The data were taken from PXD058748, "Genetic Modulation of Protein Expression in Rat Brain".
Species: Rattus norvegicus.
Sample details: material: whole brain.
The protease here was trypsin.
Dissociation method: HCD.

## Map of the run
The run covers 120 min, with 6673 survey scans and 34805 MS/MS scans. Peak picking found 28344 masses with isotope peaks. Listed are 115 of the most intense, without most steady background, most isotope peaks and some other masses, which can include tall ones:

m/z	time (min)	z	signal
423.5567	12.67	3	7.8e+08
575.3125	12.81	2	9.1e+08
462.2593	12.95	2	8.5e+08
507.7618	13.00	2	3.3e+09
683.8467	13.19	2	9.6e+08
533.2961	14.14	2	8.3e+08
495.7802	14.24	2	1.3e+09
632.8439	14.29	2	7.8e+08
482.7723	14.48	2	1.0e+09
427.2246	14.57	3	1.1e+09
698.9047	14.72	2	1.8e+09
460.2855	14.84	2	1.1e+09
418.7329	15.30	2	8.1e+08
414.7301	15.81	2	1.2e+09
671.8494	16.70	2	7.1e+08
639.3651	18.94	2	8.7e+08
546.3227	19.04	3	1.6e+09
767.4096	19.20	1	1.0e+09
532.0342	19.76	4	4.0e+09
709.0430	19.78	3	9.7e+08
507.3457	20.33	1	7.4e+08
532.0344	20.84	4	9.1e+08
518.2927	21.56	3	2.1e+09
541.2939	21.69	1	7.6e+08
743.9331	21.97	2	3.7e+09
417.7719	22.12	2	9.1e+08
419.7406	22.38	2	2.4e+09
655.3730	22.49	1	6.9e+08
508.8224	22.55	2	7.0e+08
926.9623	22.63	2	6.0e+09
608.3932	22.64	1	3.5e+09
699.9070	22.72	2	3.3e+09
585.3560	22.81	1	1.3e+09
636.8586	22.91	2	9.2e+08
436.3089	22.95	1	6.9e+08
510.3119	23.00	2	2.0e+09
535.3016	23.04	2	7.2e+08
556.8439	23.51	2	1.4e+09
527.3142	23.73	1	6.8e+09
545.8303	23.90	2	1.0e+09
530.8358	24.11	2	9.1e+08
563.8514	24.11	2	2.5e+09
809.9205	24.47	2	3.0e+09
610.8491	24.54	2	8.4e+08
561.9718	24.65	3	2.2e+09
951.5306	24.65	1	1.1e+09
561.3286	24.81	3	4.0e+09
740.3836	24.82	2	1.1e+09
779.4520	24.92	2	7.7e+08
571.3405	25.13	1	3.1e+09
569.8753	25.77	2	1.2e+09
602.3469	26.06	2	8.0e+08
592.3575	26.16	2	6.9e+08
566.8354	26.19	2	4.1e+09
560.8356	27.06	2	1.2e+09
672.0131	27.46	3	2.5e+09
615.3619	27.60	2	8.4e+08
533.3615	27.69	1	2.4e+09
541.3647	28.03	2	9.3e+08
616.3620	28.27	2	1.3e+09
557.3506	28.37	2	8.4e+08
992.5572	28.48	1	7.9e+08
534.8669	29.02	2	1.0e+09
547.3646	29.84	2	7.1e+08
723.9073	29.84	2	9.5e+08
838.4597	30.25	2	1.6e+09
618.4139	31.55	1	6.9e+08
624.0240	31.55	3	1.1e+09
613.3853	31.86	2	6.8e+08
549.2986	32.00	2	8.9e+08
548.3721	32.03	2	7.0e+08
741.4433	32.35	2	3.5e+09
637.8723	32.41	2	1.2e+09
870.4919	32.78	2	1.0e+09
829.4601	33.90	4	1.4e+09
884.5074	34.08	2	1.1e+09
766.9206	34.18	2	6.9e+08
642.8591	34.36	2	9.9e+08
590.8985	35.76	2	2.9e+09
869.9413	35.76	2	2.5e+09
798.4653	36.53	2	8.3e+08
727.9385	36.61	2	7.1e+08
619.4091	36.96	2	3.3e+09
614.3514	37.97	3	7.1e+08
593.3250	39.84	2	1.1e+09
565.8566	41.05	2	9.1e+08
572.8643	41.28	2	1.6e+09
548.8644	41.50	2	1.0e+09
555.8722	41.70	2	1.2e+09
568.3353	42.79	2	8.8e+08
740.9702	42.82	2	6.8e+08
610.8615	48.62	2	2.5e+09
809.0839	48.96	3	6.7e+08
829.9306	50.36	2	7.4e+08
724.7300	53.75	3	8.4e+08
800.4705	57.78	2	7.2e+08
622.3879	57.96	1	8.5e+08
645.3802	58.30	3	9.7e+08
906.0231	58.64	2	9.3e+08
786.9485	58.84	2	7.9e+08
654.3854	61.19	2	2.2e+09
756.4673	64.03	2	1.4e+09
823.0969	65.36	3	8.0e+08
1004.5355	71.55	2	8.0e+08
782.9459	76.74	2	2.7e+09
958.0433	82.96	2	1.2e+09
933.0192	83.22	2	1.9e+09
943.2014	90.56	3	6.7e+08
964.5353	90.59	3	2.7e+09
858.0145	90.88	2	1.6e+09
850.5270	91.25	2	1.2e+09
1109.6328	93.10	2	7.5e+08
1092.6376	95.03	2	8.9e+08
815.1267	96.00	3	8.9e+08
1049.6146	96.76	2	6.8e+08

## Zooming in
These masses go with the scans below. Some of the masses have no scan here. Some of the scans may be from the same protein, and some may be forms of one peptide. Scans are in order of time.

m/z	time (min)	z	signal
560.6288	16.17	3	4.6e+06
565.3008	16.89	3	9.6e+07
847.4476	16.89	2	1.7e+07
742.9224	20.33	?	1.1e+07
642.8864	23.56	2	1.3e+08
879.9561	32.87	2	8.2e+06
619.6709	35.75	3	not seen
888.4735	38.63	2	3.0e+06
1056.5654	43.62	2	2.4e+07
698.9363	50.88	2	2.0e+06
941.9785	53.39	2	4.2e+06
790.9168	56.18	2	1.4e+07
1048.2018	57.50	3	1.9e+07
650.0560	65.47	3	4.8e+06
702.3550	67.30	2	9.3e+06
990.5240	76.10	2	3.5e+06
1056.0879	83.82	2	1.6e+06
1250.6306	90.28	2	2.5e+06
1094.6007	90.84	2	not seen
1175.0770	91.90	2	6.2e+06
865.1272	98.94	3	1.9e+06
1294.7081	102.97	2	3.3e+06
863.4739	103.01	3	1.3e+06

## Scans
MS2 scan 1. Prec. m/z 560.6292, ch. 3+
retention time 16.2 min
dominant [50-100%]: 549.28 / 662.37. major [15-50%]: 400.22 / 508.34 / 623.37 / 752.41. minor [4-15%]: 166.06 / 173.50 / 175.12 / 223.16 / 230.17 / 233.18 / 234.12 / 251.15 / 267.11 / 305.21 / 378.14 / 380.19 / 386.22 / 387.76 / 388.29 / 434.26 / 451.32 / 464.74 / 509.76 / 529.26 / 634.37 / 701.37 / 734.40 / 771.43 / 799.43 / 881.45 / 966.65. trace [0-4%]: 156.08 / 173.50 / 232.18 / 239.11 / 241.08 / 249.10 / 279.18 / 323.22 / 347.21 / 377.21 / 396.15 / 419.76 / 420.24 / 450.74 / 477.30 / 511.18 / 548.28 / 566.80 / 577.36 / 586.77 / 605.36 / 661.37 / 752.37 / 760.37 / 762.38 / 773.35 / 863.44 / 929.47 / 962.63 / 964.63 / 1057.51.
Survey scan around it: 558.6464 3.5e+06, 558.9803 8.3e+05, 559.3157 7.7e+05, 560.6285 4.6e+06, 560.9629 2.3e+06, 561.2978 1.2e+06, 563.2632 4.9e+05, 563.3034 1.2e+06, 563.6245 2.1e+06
Peptide call: [+304.2071]-EDLHEEDGK[+304.2071]
Probability correct: 99%
Protein: High mobility group nucleosome-binding domain-containing protein 5 (Hmgn5, B4F777)
Assigned peaks: internal LH-CO (223.16), internal HE-CO (239.11), internal HE-H2O (249.10), internal LH (251.15), internal HE (267.11), cleaved tag (305.21), internal HEE-H2O (378.14), internal LHE (380.19), internal HEE (396.15), b4^2+ (400.22), b1 (434.26), y1 (451.32), b5^2+ (464.74), y2 (508.34), y6^2+ (509.76), internal HEED (511.18), b6^2+ (529.26), b2 (549.28), b7^2+ (586.77), y3-H2O (605.36), y3 (623.37), a3 (634.37), b3 (662.37), y4-H2O (734.40), y4 (752.41), a4 (771.43), b4 (799.43), y5-H2O (863.44), y5 (881.45), b6 (1057.51)

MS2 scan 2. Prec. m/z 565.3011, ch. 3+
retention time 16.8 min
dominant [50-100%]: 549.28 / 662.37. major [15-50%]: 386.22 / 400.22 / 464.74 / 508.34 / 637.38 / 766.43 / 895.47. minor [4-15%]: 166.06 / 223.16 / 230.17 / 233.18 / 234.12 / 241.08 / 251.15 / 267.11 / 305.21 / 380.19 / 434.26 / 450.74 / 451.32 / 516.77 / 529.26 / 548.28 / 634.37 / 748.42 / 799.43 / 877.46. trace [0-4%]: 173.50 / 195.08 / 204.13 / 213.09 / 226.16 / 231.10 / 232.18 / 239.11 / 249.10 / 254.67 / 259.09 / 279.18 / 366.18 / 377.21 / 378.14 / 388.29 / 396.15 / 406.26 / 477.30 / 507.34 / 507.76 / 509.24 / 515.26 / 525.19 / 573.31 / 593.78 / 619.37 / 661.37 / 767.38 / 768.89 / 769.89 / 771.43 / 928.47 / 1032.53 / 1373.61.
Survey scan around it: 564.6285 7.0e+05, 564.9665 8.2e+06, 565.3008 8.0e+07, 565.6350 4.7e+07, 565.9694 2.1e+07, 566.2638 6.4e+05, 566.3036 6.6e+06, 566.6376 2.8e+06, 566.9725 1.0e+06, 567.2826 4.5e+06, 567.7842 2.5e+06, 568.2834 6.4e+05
Peptide call: [+304.2071]-EDLHEEEGK[+304.2071]
Probability correct: 99%
Protein: High mobility group nucleosome-binding domain-containing protein 5 (Hmgn5, B4F777)
Assigned peaks: internal LH-CO (223.16), y1^2+ (226.16), internal EE-CO (231.10), internal HE-CO (239.11), internal EE-H2O (241.08), internal HE-H2O (249.10), internal LH (251.15), y2^2+ (254.67), internal EE (259.09), internal HE (267.11), cleaved tag (305.21), internal DLH (366.18), internal HEE-H2O (378.14), internal LHE (380.19), internal HEE (396.15), b4^2+ (400.22), a1 (406.26), b1 (434.26), y1 (451.32), b5^2+ (464.74), y6-H2O^2+ (507.76), y2 (508.34), internal LHEE (509.24), y6^2+ (516.77), internal HEEE (525.19), b6^2+ (529.26), b2 (549.28), y7^2+ (573.31), b7^2+ (593.78), y3-H2O (619.37), a3 (634.37), y3 (637.38), b3 (662.37), y4-H2O (748.42), y4 (766.43), a4 (771.43), b4 (799.43), y5-H2O (877.46), y5 (895.47), b5 (928.47), y6 (1032.53)

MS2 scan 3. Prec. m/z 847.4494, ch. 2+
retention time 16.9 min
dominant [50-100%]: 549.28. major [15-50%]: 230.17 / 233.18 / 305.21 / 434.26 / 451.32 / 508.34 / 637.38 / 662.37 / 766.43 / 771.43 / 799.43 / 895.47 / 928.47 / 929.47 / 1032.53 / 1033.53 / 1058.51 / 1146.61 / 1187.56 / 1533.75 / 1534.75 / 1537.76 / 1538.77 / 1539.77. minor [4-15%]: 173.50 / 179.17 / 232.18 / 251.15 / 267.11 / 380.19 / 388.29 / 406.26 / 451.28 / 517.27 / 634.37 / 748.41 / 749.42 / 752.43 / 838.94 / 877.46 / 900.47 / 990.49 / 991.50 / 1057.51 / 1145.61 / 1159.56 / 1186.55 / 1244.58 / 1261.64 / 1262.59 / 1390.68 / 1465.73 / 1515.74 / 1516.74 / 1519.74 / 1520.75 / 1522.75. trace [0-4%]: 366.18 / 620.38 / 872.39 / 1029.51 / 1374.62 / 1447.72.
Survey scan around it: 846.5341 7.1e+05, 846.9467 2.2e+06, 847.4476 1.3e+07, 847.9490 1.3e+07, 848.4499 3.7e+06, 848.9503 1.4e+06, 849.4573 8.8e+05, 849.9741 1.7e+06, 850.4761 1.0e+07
Same neutral mass as scan 2, in a different charge state and at about the same time. The peaks in common include scan 2's b4, b5, y1, y2, y3, y4, y5 and y6.
Peptide call: [+304.2071]-EDLHEEEGK[+304.2071]
Probability correct: 99%
Protein: High mobility group nucleosome-binding domain-containing protein 5 (Hmgn5, B4F777)
Assigned peaks: internal LH (251.15), internal HE (267.11), cleaved tag (305.21), internal DLH (366.18), internal LHE (380.19), a1 (406.26), b1 (434.26), y1 (451.32), y2 (508.34), b2 (549.28), a3 (634.37), y3 (637.38), b3 (662.37), y4-H2O (748.41), y4 (766.43), a4 (771.43), b4 (799.43), y5-H2O (877.46), y5 (895.47), a5 (900.47), b5 (928.47), b5 M+1 (929.47), a6 (1029.51), y6 (1032.53), b6 (1057.51), y7 (1145.61), b7 (1186.55)

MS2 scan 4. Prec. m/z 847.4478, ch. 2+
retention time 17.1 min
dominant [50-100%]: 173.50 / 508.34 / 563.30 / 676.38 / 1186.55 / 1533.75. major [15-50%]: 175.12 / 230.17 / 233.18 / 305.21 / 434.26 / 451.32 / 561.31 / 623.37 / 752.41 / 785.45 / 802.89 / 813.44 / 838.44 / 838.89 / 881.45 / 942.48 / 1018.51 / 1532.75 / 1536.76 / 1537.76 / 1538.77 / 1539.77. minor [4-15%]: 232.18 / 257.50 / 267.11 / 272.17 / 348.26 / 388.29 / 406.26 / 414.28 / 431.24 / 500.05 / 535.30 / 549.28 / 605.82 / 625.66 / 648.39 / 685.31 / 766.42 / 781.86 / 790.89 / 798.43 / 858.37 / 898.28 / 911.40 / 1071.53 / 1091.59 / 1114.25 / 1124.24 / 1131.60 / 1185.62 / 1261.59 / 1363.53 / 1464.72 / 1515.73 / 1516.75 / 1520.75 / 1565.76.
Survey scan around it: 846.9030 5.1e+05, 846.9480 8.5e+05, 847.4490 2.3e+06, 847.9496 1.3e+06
Peptide call: [+304.2071]-EELHEEDGK[+304.2071]
Probability correct: 99%
Protein: High mobility group nucleosome-binding domain-containing protein 5 (Hmgn5, B4F777)
Assigned peaks: internal HE (267.11), cleaved tag (305.21), a1 (406.26), b1 (434.26), y1 (451.32), y2 (508.34), a2 (535.30), b2 (563.30), y3 (623.37), a3 (648.39), b3 (676.38), y4 (752.41), a4 (785.45), b4 (813.44), precursor-H2O^2+ (838.44), y5 (881.45), b5 (942.48), y6 (1018.51), b6 (1071.53), y7 (1131.60), b7 (1186.55)

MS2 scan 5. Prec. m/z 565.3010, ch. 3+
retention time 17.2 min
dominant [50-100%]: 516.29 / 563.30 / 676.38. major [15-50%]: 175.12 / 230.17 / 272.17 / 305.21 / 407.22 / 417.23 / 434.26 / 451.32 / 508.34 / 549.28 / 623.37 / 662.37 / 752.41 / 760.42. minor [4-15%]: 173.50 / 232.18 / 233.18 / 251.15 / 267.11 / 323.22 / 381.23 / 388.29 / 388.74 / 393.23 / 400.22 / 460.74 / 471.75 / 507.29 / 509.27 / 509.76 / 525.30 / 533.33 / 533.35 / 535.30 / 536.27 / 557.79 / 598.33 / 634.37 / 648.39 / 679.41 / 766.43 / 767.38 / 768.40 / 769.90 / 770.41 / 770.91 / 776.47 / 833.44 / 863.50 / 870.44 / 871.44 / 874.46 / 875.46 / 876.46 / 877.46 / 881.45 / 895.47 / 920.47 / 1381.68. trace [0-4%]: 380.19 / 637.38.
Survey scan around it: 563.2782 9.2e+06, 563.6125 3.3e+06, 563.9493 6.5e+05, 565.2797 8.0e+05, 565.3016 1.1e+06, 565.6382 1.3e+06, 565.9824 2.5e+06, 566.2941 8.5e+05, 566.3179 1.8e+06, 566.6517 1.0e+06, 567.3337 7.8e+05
The same neutral mass as scan 4, in a different charge state and at about the same time. Shared peaks include that scan's b1, b2, b3, y1, y2, y3, y4 and y5.
Peptide call: [+304.2071]-EELHEEDGK[+304.2071]
Probability correct: 99%
Protein: High mobility group nucleosome-binding domain-containing protein 5 (Hmgn5, B4F777)
Assigned peaks: cleaved tag (305.21), internal ELH (380.19), b4^2+ (407.22), b1 (434.26), y1 (451.32), b5^2+ (471.75), y2 (508.34), y6^2+ (509.76), a2 (535.30), b6^2+ (536.27), y7-NH3^2+ (557.79), b2 (563.30), y3 (623.37), a3 (648.39), b3 (676.38), y4 (752.41), y5 (881.45)

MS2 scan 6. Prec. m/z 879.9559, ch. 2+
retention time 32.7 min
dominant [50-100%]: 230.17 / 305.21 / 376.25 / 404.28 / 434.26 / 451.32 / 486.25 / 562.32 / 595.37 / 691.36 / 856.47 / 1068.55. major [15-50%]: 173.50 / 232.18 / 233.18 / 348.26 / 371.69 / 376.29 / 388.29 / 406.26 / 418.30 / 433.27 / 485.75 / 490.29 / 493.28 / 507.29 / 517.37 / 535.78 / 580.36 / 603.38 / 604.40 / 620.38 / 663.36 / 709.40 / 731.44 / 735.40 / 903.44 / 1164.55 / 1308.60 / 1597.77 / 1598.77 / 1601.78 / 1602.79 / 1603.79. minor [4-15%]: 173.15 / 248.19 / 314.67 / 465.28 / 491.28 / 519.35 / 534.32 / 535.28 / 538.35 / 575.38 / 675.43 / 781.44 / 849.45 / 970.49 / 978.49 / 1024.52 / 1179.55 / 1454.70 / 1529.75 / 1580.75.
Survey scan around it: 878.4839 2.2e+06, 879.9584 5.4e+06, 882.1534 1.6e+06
Peptide call: [+304.2071]-EQEPDFEEK[+304.2071]
Probability correct: 99%
Protein: Zinc finger CCCH domain-containing protein 18 (Zc3h18, Q6TQE1)
Assigned peaks: cleaved tag (305.21), a1 (406.26), b1 (434.26), y1 (451.32), y5^2+ (486.25), a2 (534.32), b2 (562.32), y2 (580.36), a3 (663.36), b3 (691.36), y3 (709.40), y4 (856.47), b5 (903.44), y6 (1068.55), b7 (1179.55), b8 (1308.60)

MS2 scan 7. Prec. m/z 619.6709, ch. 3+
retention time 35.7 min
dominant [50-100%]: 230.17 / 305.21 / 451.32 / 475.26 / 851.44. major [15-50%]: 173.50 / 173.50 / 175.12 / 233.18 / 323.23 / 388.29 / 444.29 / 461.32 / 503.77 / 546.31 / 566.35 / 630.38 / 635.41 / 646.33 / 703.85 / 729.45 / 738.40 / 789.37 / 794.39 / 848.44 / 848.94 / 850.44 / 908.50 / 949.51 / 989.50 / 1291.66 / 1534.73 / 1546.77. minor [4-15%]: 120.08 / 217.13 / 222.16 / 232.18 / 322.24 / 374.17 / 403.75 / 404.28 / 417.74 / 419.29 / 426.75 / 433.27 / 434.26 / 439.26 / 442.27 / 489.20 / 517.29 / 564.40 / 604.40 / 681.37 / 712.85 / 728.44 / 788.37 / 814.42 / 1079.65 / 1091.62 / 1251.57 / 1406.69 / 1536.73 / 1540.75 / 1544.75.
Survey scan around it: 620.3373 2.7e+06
Peptide call: [+304.2071]-RPFEDGLGDDK[+304.2071]
Probability correct: 99%
Protein: Spermatid perinuclear RNA-binding protein (Strbp, Q9JKU6)
Assigned peaks: imm F (120.08), cleaved tag (305.21), internal PFE (374.17), b4^2+ (417.74), y1 (451.32), b1 (461.32), b5^2+ (475.26), internal PFED (489.20), b6^2+ (503.77), y2 (566.35), b9^2+ (646.33), y3 (681.37), b10^2+ (703.85), y4 (738.40), y6 (908.50), b5 (949.51), b6-NH3 (989.50), b9 (1291.66), b10 (1406.69)

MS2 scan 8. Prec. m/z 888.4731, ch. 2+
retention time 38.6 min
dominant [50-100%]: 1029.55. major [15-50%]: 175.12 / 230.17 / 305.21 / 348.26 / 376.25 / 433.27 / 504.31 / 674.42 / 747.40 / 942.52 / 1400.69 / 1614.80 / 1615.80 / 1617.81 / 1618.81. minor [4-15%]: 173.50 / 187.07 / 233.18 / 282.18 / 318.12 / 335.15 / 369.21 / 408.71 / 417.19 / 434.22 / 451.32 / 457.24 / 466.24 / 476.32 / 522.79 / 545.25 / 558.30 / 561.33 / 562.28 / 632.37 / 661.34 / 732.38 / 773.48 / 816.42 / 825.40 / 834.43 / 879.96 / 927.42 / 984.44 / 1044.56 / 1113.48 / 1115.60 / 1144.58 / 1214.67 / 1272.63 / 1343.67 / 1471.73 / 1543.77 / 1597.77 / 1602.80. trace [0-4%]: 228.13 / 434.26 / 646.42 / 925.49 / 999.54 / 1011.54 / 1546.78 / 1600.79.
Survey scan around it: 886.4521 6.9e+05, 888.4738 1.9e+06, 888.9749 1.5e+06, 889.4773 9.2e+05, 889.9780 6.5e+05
Peptide call: [+304.2071]-AGAQDSPLAVQVC[+57.0215]R
Probability correct: 99%
Protein: Growth factor receptor-bound protein 14 (Grb14, O88900)
Assigned peaks: y1 (175.12), internal VQ (228.13), internal PLA (282.18), cleaved tag (305.21), y2-NH3 (318.12), y2 (335.15), a1 (348.26), internal SPLA (369.21), b1 (376.25), y3-NH3 (417.19), b2 (433.27), y3 (434.22), a3 (476.32), b3 (504.31), y4-NH3 (545.25), y4 (562.28), b4 (632.37), y5 (661.34), y6 (732.38), b5 (747.40), b6-H2O (816.42), b6 (834.43), precursor-NH3^2+ (879.96), y8-NH3 (925.49), y8 (942.52), y9-H2O (1011.54), y9 (1029.55), b8 (1044.56), b9 (1115.60), y10 (1144.58), b10 (1214.67), y11 (1272.63), y12 (1343.67), y13 (1400.69)

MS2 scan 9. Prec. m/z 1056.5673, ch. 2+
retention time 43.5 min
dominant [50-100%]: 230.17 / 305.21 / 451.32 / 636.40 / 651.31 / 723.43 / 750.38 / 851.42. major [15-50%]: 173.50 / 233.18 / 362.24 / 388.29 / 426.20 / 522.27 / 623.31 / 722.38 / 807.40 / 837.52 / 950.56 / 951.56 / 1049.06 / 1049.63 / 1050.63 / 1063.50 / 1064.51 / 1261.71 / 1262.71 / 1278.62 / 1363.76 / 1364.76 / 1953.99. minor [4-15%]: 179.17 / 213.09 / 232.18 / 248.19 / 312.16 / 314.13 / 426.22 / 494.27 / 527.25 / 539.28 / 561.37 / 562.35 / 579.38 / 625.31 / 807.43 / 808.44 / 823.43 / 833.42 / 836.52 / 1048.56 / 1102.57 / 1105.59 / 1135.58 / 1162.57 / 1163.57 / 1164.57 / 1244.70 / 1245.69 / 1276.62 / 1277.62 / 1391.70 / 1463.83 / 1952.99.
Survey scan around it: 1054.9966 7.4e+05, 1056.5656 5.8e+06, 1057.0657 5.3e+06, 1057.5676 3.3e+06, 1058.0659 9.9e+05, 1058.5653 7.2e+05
Peptide call: [+304.2071]-GC[+57.0215]EVTPDVNISGQK[+304.2071]
Probability correct: 99%
Protein: FERM domain containing kindlin 2 (Fermt2, A0A8I6G699)
Assigned peaks: internal PD (213.09), cleaved tag (305.21), internal PDV (312.16), internal TPD (314.13), b1 (362.24), internal PDVN (426.20), y1 (451.32), a2 (494.27), b2 (522.27), internal PDVNI (539.28), y2-H2O (561.37), y2-NH3 (562.35), y2 (579.38), a3 (623.31), y3 (636.40), b3 (651.31), a4 (722.38), y4 (723.43), b4 (750.38), a5 (823.43), b5-H2O (833.42), y5 (836.52), b5 (851.42), y6 (950.56), y6 M+1 (951.56), y7 (1049.63), y7 M+1 (1050.63), b7 (1063.50), b7 M+1 (1064.51), b8 (1162.57), b8 M+1 (1163.57), b8 M+2 (1164.57), y9 (1261.71), b9 (1276.62)

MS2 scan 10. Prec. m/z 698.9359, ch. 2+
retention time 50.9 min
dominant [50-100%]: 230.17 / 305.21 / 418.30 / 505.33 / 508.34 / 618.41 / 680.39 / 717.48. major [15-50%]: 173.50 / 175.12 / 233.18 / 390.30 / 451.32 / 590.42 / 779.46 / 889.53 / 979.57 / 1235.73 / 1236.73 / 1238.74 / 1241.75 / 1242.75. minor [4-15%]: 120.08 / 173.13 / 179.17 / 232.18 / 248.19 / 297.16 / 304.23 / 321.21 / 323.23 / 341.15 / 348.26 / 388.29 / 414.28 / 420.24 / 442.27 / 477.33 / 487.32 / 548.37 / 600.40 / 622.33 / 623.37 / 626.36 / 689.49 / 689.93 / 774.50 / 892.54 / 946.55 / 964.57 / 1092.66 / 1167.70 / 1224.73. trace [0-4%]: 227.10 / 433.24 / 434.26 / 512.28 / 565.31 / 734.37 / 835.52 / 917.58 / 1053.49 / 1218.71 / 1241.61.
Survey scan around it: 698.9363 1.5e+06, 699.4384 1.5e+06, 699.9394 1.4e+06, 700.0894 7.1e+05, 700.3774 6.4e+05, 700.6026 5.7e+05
Peptide call: [+304.2071]-LSIVGDGK[+304.2071]
Probability correct: 99%
Protein: Glutamate receptor 3 (Gria3, P19492)
Assigned peaks: cleaved tag (305.21), a1 (390.30), b1 (418.30), y1 (451.32), a2 (477.33), b2-H2O (487.32), b2 (505.33), y2 (508.34), a3 (590.42), b3-H2O (600.40), b3 (618.41), y3 (623.37), y4 (680.39), a4 (689.49), precursor-H2O^2+ (689.93), b4 (717.48), b5 (774.50), y5 (779.46), b6 (889.53), y6 (892.54), b7 (946.55), y7 (979.57)

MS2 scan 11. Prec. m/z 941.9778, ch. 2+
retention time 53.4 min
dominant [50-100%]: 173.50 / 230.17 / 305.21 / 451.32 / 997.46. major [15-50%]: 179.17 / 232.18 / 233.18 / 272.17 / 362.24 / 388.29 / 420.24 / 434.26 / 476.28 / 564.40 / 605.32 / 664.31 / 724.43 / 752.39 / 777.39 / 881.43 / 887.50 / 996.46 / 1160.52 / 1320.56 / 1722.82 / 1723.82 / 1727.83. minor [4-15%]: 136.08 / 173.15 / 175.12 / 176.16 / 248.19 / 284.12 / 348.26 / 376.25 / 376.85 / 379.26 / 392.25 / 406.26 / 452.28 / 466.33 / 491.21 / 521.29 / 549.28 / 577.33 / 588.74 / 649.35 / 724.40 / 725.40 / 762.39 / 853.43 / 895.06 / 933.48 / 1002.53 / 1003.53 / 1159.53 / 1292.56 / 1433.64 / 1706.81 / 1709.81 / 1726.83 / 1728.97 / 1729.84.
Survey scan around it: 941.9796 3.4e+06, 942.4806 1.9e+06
Peptide call: [+304.2071]-GNEFEDYC[+57.0215]LK[+304.2071]
Probability correct: 99%
Protein: Probable ATP-dependent RNA helicase DDX6 (Ddx6, D3ZD73)
Assigned peaks: imm Y (136.08), cleaved tag (305.21), b1 (362.24), y1 (451.32), b2 (476.28), y2 (564.40), a3 (577.33), b3 (605.32), a4 (724.40), y3 (724.43), b4 (752.39), a5 (853.43), b5 (881.43), y4 (887.50), b6 (996.46), y5 (1002.53), b7 (1159.53)

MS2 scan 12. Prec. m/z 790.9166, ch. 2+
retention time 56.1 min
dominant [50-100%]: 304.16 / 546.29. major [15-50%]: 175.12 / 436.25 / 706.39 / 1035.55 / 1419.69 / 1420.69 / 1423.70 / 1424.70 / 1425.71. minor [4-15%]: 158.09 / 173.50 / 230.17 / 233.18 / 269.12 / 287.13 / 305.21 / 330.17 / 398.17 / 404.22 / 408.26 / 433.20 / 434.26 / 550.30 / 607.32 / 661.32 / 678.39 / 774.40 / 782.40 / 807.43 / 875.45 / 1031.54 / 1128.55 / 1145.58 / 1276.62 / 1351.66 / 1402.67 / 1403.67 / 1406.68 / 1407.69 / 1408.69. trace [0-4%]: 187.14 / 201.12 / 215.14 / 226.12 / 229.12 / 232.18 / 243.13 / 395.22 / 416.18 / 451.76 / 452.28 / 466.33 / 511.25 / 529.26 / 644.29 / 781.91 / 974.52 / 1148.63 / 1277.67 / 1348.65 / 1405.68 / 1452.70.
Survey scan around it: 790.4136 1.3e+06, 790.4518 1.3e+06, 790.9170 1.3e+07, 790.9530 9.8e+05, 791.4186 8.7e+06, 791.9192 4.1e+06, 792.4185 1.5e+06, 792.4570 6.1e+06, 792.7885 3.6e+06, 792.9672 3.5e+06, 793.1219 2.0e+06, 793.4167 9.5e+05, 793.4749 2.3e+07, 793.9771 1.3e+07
Peptide call: [+304.2071]-MNGVTLDLEER
Probability correct: 99%
Protein: Contactin associated protein 2 (Cntnap2, A0A8I6GH02)
Assigned peaks: y1-NH3 (158.09), y1 (175.12), internal TL-CO (187.14), internal VT (201.12), internal TL (215.14), internal LD (229.12), internal LE (243.13), y2-NH3 (287.13), y2 (304.16), cleaved tag (305.21), internal TLD (330.17), a1 (408.26), y3-NH3 (416.18), y3 (433.20), b1 (436.25), y4-NH3 (529.26), y4 (546.29), b2 (550.30), b3 (607.32), y5-NH3 (644.29), y5 (661.32), a4 (678.39), b4 (706.39), y6 (774.40), precursor-H2O^2+ (781.91), precursor-NH3^2+ (782.40), b5 (807.43), y7 (875.45), y8 (974.52), y9 (1031.54), b7 (1035.55), y10-NH3 (1128.55), y10 (1145.58), b8 (1148.63), b9 (1277.67)

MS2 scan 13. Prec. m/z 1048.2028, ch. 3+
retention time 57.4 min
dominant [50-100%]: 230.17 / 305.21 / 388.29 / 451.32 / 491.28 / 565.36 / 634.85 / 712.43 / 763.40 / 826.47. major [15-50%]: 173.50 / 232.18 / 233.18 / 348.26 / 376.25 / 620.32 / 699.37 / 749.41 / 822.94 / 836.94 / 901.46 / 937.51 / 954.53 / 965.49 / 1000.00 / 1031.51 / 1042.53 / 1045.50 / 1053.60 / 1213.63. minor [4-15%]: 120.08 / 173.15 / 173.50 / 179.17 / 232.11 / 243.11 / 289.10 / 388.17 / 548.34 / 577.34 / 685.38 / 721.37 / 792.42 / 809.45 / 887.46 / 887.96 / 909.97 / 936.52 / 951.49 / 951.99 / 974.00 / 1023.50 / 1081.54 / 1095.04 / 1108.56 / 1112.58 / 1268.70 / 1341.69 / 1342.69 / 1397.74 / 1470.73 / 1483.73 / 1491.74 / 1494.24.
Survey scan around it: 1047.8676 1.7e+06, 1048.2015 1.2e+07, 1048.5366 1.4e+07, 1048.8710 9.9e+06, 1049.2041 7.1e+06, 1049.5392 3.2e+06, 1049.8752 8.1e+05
Peptide call: [+304.2071]-ADETK[+304.2071]DEQFEQC[+57.0215]VQNFNK[+304.2071]
Probability correct: 99%
Protein: Myc box-dependent-interacting protein 1 (Bin1, O08839)
Assigned peaks: imm F (120.08), internal QN (243.11), internal QC[+57.0215] (289.10), cleaved tag (305.21), a1 (348.26), b1 (376.25), internal QC[+57.0215]V (388.17), y1 (451.32), b2 (491.28), y2-NH3 (548.34), y2 (565.36), b5^2+ (577.34), b3 (620.32), b6^2+ (634.85), b7^2+ (699.37), y3 (712.43), b4 (721.37), b8^2+ (763.40), y4-NH3 (809.45), y4 (826.47), b9^2+ (836.94), b10^2+ (901.46), y5-NH3 (937.51), y5 (954.53), b11^2+ (965.49), precursor-NH3^3+ (1042.53), b12^2+ (1045.50), y6 (1053.60), b13^2+ (1095.04), y7 (1213.63), b6 (1268.70), y8 (1341.69), y8 M+1 (1342.69), b7 (1397.74), y9 (1470.73)

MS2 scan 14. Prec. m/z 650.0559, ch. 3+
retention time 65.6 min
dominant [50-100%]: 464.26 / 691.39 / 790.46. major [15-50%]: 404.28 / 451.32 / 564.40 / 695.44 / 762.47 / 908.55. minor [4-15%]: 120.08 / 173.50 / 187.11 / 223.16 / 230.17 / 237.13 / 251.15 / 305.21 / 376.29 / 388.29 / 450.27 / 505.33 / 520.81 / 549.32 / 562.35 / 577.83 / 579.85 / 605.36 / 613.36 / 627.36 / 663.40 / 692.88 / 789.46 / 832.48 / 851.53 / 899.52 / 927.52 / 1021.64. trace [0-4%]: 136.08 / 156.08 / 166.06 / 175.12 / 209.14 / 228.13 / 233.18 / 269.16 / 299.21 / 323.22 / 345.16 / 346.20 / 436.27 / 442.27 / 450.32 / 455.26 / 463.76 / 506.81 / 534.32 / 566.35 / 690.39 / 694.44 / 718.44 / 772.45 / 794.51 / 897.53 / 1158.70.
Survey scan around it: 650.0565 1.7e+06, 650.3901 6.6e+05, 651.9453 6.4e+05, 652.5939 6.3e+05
Peptide call: [+304.2071]-VTGEVHIGGVMLK[+304.2071]
Probability correct: 99%
Protein: FERM domain containing kindlin 2 (Fermt2, A0A8I6G699)
Assigned peaks: internal VH-CO (209.14), internal HI-CO (223.16), internal IGG (228.13), internal VH (237.13), internal HI (251.15), cleaved tag (305.21), internal GGVM (345.16), a1 (376.29), b1 (404.28), y1 (451.32), b6-H2O^2+ (455.26), b6^2+ (464.26), b2 (505.33), b7^2+ (520.81), b8^2+ (549.32), b3 (562.35), y2 (564.40), b9^2+ (577.83), y8^2+ (579.85), b10^2+ (627.36), a4 (663.40), b4 (691.39), b11^2+ (692.88), y3 (695.44), a5 (762.47), b5-H2O (772.45), b5 (790.46), y4 (794.51), y5 (851.53), a6 (899.52), y6 (908.55), b6 (927.52), y7 (1021.64), y8 (1158.70)

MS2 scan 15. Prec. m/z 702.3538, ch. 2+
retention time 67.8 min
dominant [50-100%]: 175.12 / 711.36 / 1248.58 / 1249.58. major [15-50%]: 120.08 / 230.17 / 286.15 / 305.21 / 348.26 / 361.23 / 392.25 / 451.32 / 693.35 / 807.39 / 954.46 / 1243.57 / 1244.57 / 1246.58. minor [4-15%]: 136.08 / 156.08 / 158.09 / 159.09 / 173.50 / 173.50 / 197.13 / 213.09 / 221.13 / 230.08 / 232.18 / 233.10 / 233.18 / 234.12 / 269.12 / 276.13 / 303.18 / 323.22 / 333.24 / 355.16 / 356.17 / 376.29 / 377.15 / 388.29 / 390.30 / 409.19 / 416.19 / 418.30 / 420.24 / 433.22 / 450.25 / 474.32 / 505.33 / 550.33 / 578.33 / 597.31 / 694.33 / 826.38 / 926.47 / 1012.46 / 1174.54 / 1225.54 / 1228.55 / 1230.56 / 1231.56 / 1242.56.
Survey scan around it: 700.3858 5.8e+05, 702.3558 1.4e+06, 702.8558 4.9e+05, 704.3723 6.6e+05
Peptide call: [+304.2071]-SWDNFFQR
Probability correct: 99%
Protein: 2-oxoglutarate dehydrogenase-like, mitochondrial (Ogdhl, D3ZQD3)
Assigned peaks: imm F (120.08), y1-NH3 (158.09), imm W (159.09), y1 (175.12), y2-NH3 (286.15), y2 (303.18), cleaved tag (305.21), internal DNF (377.15), b1 (392.25), internal NFF (409.19), y3-NH3 (433.22), y3 (450.25), a2 (550.33), b2 (578.33), y4 (597.31), b3 (693.35), y5-NH3 (694.33), y5 (711.36), b4 (807.39), y6 (826.38), a5 (926.47), b5 (954.46), y7 (1012.46)

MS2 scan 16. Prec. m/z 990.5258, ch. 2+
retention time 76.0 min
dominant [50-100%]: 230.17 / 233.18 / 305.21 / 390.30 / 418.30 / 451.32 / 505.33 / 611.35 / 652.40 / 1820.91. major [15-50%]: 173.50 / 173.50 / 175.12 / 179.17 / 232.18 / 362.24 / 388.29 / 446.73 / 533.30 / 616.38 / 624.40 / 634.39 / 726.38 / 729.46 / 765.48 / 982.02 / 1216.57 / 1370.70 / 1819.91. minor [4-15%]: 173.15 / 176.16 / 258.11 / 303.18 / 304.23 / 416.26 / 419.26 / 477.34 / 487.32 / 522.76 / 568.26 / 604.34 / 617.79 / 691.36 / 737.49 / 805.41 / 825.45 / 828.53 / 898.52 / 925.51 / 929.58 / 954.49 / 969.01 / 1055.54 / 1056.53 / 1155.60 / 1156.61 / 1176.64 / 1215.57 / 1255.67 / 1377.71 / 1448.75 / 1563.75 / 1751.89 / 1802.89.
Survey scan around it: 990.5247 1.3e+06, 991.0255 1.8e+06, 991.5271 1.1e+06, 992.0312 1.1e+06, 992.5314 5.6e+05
Peptide call: [+304.2071]-LSFIC[+57.0215]TEVDC[+57.0215]K[+304.2071]
Probability correct: 99%
Protein: FERM domain containing kindlin 2 (Fermt2, A0A8I6G699)
Assigned peaks: cleaved tag (305.21), a1 (390.30), b1 (418.30), y1 (451.32), a2 (477.34), b2-H2O (487.32), b2 (505.33), y2 (611.35), a3 (624.40), b3-H2O (634.39), b3 (652.40), y3 (726.38), a4 (737.49), b4 (765.48), y4 (825.45), b5 (925.51), y5 (954.49), precursor-NH3^2+ (982.02), y6 (1055.54), b7 (1155.60), b7 M+1 (1156.61), y7 (1215.57), y7 M+1 (1216.57)

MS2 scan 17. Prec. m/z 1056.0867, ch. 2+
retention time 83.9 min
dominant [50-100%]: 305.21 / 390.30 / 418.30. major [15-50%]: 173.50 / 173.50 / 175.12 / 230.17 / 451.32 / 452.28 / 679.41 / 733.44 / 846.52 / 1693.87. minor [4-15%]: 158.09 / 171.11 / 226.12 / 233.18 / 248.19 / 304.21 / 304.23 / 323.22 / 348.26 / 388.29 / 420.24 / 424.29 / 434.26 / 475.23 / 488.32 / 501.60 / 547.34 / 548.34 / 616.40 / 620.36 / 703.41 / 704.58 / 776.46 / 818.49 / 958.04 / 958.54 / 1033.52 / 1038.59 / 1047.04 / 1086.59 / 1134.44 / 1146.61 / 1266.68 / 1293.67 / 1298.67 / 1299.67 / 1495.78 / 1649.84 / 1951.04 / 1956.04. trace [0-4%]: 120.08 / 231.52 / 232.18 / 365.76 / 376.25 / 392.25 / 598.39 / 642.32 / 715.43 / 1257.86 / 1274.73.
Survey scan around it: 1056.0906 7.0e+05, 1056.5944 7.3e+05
Peptide call: [+304.2071]-LPTTTFIGGSENTLSLR
Probability correct: 99%
Protein: 2-oxoglutarate dehydrogenase-like, mitochondrial (Ogdhl, D3ZQD3)
Assigned peaks: imm F (120.08), y1-NH3 (158.09), y1 (175.12), cleaved tag (305.21), a1 (390.30), b1 (418.30), y4 (488.32), b3-H2O (598.39), b3 (616.40), y6 (703.41), b5 (818.49), y10 (1033.52), y11 (1146.61), y12 (1293.67), y14 (1495.78), y16 (1693.87)
Likely co-fragmented peptide: [+304.2071]-DTVLLPQTNFPMK[+304.2071] [z=2] - y1 (451.32), b3 (620.36), y3 (679.41), b4 (733.44), b5 (846.52), y8 (1266.68)

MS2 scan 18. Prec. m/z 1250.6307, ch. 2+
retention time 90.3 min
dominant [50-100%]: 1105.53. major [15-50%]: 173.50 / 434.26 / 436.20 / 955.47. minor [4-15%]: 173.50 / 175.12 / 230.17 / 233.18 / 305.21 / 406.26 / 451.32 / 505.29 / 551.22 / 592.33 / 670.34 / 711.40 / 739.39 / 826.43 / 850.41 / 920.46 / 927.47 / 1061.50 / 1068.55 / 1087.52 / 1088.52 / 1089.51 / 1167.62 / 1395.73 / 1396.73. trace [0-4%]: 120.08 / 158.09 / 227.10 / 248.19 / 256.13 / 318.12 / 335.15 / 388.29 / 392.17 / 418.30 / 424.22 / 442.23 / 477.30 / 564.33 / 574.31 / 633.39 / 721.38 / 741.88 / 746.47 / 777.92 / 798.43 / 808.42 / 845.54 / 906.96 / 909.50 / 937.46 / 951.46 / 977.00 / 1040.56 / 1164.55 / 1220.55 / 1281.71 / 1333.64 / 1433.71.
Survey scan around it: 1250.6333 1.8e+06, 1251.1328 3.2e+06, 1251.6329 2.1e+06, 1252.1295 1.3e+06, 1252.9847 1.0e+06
Peptide call: [+304.2071]-EASFSELVLDPGTSVIDTC[+57.0215]R
Probability correct: 99%
Protein: Tyrosine--tRNA ligase, mitochondrial (Yars2, Q5I0L3)
Assigned peaks: imm F (120.08), y1-NH3 (158.09), y1 (175.12), internal PGT (256.13), cleaved tag (305.21), y2-NH3 (318.12), y2 (335.15), a1 (406.26), b1 (434.26), y3 (436.20), internal PGTSV (442.23), a2 (477.30), b2 (505.29), y4 (551.22), a3 (564.33), b3-H2O (574.31), b3 (592.33), a4 (711.40), b4-H2O (721.38), b4 (739.39), a5 (798.43), b5-H2O (808.42), b5 (826.43), y7 (850.41), a6 (927.47), b6-H2O (937.46), y8 (951.46), b6 (955.47), a7 (1040.56), b7 (1068.55), y10-H2O (1087.52), y10-H2O M+1 (1088.52), y10 (1105.53), b8 (1167.62), y11 (1220.55), y12 (1333.64), b10 (1395.73), b10 M+1 (1396.73)

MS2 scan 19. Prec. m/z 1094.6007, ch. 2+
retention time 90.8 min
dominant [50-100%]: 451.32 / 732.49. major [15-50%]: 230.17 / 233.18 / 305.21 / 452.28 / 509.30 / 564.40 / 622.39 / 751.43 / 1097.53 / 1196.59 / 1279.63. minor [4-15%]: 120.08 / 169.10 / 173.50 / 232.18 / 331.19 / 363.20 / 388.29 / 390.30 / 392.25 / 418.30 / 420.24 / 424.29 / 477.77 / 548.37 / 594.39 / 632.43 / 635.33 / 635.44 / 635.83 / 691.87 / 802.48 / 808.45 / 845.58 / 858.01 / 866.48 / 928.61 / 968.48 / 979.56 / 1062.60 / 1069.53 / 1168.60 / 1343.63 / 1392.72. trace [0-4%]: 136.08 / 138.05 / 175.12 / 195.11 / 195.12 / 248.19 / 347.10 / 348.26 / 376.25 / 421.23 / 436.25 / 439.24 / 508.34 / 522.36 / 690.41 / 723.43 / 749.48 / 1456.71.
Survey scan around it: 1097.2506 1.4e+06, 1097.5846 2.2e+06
Peptide call: [+304.2071]-FGLEGC[+57.0215]EVM[+15.9949]IPALK[+304.2071]
Probability correct: 99%
Protein: 2-oxoglutarate dehydrogenase-like, mitochondrial (Ogdhl, D3ZQD3)
Assigned peaks: imm F (120.08), internal PA (169.10), cleaved tag (305.21), internal EGC[+57.0215] (347.10), a1 (424.29), y1 (451.32), b1 (452.28), b2 (509.30), y2 (564.40), a3 (594.39), b3 (622.39), y3 (635.44), a4 (723.43), y4 (732.49), b4 (751.43), b5 (808.45), y5 (845.58), y6-CH4SO (928.61), b6 (968.48), precursor-CH4SO^2+ (1062.60), a7 (1069.53), b7 (1097.53), a8 (1168.60), b8 (1196.59), b9-CH4SO (1279.63), b9 (1343.63), b10-CH4SO (1392.72), b10 (1456.71)

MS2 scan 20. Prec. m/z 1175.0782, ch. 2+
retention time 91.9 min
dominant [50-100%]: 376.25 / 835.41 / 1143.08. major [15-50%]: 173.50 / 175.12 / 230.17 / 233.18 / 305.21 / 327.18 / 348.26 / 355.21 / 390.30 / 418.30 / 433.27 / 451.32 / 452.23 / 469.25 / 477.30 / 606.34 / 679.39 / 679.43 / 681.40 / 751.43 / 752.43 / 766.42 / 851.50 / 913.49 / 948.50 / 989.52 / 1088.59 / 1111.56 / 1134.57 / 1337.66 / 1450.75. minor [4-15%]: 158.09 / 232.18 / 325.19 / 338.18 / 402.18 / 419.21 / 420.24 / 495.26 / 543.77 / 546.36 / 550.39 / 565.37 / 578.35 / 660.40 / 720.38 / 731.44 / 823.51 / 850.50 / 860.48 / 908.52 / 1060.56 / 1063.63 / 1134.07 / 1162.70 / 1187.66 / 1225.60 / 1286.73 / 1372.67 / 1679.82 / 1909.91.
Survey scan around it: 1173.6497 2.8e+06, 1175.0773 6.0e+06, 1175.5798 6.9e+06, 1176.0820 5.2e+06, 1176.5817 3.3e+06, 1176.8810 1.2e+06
Peptide call: [+304.2071]-ATENDIYNFFSPLNPM[+15.9949]R
Probability correct: 99%
Protein: Heterogeneous nuclear ribonucleoprotein H2 (Hnrnph2, Q6AY09)
Assigned peaks: y1-NH3 (158.09), y1 (175.12), cleaved tag (305.21), internal PLN (325.19), a1 (348.26), y3-CH4SO (355.21), b1 (376.25), y3-NH3 (402.18), y3 (419.21), y4-CH4SO (469.25), b2 (477.30), a3 (578.35), b3 (606.34), y6-CH4SO (679.39), b4 (720.38), y7-CH4SO (766.42), b5 (835.41), y8-CH4SO (913.49), b6 (948.50), y9-CH4SO (1060.56), b7 (1111.56), precursor-CH4SO^2+ (1143.08), b8 (1225.60), y11-CH4SO (1337.66), b9 (1372.67), y12-CH4SO (1450.75), y14-CH4SO (1679.82), y16-CH4SO (1909.91)

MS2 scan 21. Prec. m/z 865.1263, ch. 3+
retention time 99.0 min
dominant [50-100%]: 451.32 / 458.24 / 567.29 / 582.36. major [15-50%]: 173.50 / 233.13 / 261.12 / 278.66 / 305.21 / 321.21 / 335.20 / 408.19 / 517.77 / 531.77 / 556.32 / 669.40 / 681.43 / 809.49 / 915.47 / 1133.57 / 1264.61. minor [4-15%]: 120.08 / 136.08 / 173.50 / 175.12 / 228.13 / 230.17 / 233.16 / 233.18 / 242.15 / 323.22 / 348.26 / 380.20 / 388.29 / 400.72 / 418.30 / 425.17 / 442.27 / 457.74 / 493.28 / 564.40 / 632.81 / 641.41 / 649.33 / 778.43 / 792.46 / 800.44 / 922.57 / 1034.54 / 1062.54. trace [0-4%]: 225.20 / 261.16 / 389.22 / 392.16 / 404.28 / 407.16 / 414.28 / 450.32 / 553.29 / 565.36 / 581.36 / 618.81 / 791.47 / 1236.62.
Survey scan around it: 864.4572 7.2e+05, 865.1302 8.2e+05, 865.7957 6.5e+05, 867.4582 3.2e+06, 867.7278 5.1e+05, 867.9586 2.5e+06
Peptide call: [+304.2071]-HNIMDFAMPYFIQVMK[+304.2071]
Probability correct: 99%
Protein: Clathrin heavy chain 1 (Cltc, P11442)
Assigned peaks: imm F (120.08), imm Y (136.08), internal NI (228.13), internal PY-CO (233.13), internal FI-CO (233.16), internal IQ (242.15), internal PY (261.12), internal FI (261.16), b2^2+ (278.66), cleaved tag (305.21), b3^2+ (335.20), internal FIQ (389.22), internal MPY (392.16), b4^2+ (400.72), internal PYF (408.19), a1 (414.28), b1 (442.27), y1 (451.32), b5^2+ (458.24), b6^2+ (531.77), b2 (556.32), b7^2+ (567.29), y2 (582.36), b8^2+ (632.81), a3 (641.41), internal PYFIQ (649.33), b3 (669.40), y3 (681.43), y4-H2O (791.47), y4-NH3 (792.46), b4 (800.44), y4 (809.49), b5 (915.47), y5 (922.57), a6 (1034.54), b6 (1062.54), b7 (1133.57), a8 (1236.62), b8 (1264.61)

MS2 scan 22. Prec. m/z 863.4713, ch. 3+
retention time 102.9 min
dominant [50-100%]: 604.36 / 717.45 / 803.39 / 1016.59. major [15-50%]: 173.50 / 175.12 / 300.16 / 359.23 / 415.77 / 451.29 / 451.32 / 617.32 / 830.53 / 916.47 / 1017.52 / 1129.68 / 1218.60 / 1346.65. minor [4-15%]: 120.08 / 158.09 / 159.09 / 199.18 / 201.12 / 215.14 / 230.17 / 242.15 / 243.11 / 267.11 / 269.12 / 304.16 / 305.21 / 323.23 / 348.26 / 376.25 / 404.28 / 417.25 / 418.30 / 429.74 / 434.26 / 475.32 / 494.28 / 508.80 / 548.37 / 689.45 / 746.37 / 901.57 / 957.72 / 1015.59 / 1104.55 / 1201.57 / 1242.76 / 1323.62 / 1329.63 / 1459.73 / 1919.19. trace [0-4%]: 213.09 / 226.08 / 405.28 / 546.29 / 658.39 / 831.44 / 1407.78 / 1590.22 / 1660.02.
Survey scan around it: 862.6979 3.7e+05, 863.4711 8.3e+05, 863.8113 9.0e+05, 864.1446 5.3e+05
Peptide call: [+304.2071]-AVEILADIIQNSTLGEAEIER
Probability correct: 99%
Protein: Mitochondrial-processing peptidase subunit beta (Pmpcb, Q03346)
Assigned peaks: y1-NH3 (158.09), y1 (175.12), internal TL (215.14), internal IQ (242.15), internal QN (243.11), internal LAD (300.16), y2 (304.16), cleaved tag (305.21), a1 (348.26), b1 (376.25), y3 (417.25), b2 (475.32), y4 (546.29), b3 (604.36), y5 (617.32), a4 (689.45), b4 (717.45), y6 (746.37), y7 (803.39), b5 (830.53), b6 (901.57), y8 (916.47), b7 (1016.59), y9 (1017.52), y10 (1104.55), b8 (1129.68), y11-NH3 (1201.57), y11 (1218.60), b9 (1242.76), y12-NH3 (1329.63), y12 (1346.65), y13 (1459.73)

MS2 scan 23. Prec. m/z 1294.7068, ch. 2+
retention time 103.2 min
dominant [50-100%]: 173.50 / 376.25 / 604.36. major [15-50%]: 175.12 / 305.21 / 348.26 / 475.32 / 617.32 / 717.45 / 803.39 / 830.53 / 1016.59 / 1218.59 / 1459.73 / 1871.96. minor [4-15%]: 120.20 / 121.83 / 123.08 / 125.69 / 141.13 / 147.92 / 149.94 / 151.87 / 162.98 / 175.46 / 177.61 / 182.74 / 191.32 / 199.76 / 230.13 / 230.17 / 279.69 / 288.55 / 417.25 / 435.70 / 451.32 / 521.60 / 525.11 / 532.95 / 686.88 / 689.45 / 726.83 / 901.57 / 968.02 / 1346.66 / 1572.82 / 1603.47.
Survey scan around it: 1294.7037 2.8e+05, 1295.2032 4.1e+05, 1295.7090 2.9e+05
The same neutral mass as scan 22, in a different charge state and at about the same time. Recurring here: scan 22's b7, y1, y3, y5, y7, y11, y12 and y13.
Peptide call: [+304.2071]-AVEILADIIQNSTLGEAEIER
Probability correct: 99%
Protein: Mitochondrial-processing peptidase subunit beta (Pmpcb, Q03346)
Assigned peaks: y1 (175.12), cleaved tag (305.21), a1 (348.26), b1 (376.25), y3 (417.25), b2 (475.32), b3 (604.36), y5 (617.32), a4 (689.45), b4 (717.45), y7 (803.39), b5 (830.53), b6 (901.57), b7 (1016.59), y11 (1218.59), y12 (1346.66), y13 (1459.73), y14 (1572.82), y17 (1871.96)

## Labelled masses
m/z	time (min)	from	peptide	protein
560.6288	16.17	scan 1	[+304.2071]-EDLHEEDGK[+304.2071]	Hmgn5
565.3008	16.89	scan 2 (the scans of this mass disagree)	[+304.2071]-EDLHEEEGK[+304.2071]	Hmgn5
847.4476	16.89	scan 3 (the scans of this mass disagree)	[+304.2071]-EDLHEEEGK[+304.2071]	Hmgn5
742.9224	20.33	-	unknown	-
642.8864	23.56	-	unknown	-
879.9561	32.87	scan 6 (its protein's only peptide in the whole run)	[+304.2071]-EQEPDFEEK[+304.2071]	Zc3h18 (rests on one peptide)
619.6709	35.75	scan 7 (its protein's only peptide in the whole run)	[+304.2071]-RPFEDGLGDDK[+304.2071]	Strbp (rests on one peptide)
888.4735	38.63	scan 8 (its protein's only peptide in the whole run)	[+304.2071]-AGAQDSPLAVQVC[+57.0215]R	Grb14 (rests on one peptide)
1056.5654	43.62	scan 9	[+304.2071]-GC[+57.0215]EVTPDVNISGQK[+304.2071]	Fermt2
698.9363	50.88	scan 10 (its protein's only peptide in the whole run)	[+304.2071]-LSIVGDGK[+304.2071]	Gria3 (rests on one peptide)
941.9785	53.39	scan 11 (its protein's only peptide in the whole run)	[+304.2071]-GNEFEDYC[+57.0215]LK[+304.2071]	Ddx6 (rests on one peptide)
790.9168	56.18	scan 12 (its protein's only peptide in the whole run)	[+304.2071]-MNGVTLDLEER	Cntnap2 (rests on one peptide)
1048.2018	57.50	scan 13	[+304.2071]-ADETK[+304.2071]DEQFEQC[+57.0215]VQNFNK[+304.2071]	Bin1
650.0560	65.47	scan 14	[+304.2071]-VTGEVHIGGVMLK[+304.2071]	Fermt2
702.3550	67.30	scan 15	[+304.2071]-SWDNFFQR	Ogdhl
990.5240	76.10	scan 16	[+304.2071]-LSFIC[+57.0215]TEVDC[+57.0215]K[+304.2071]	Fermt2
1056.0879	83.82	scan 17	[+304.2071]-LPTTTFIGGSENTLSLR	Ogdhl
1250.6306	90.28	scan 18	[+304.2071]-EASFSELVLDPGTSVIDTC[+57.0215]R	Yars2
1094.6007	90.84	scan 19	[+304.2071]-FGLEGC[+57.0215]EVM[+15.9949]IPALK[+304.2071]	Ogdhl
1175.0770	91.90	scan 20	[+304.2071]-ATENDIYNFFSPLNPM[+15.9949]R	Hnrnph2
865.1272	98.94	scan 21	[+304.2071]-HNIMDFAMPYFIQVMK[+304.2071]	Cltc
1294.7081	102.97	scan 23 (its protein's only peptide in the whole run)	[+304.2071]-AVEILADIIQNSTLGEAEIER	Pmpcb (rests on one peptide)
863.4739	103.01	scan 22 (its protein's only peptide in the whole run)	[+304.2071]-AVEILADIIQNSTLGEAEIER	Pmpcb (rests on one peptide)

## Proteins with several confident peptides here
- Scans 1, 2, 3, 4 and 5: 3 peptides of High mobility group nucleosome-binding domain-containing protein 5 (Hmgn5, B4F777). These scans cover residues 244-261 and 271-279 of its 429 residues.
- Scans 9, 14 and 16: 3 peptides of FERM domain containing kindlin 2 (Fermt2, A0A8I6G699). These scans cover residues 271-283, 672-685 and 881-891 of its 927 residues.
- Scans 15, 17 and 19: 3 peptides of 2-oxoglutarate dehydrogenase-like, mitochondrial (Ogdhl, D3ZQD3). These scans cover residues 69-76, 175-191 and 265-278 of its 1010 residues.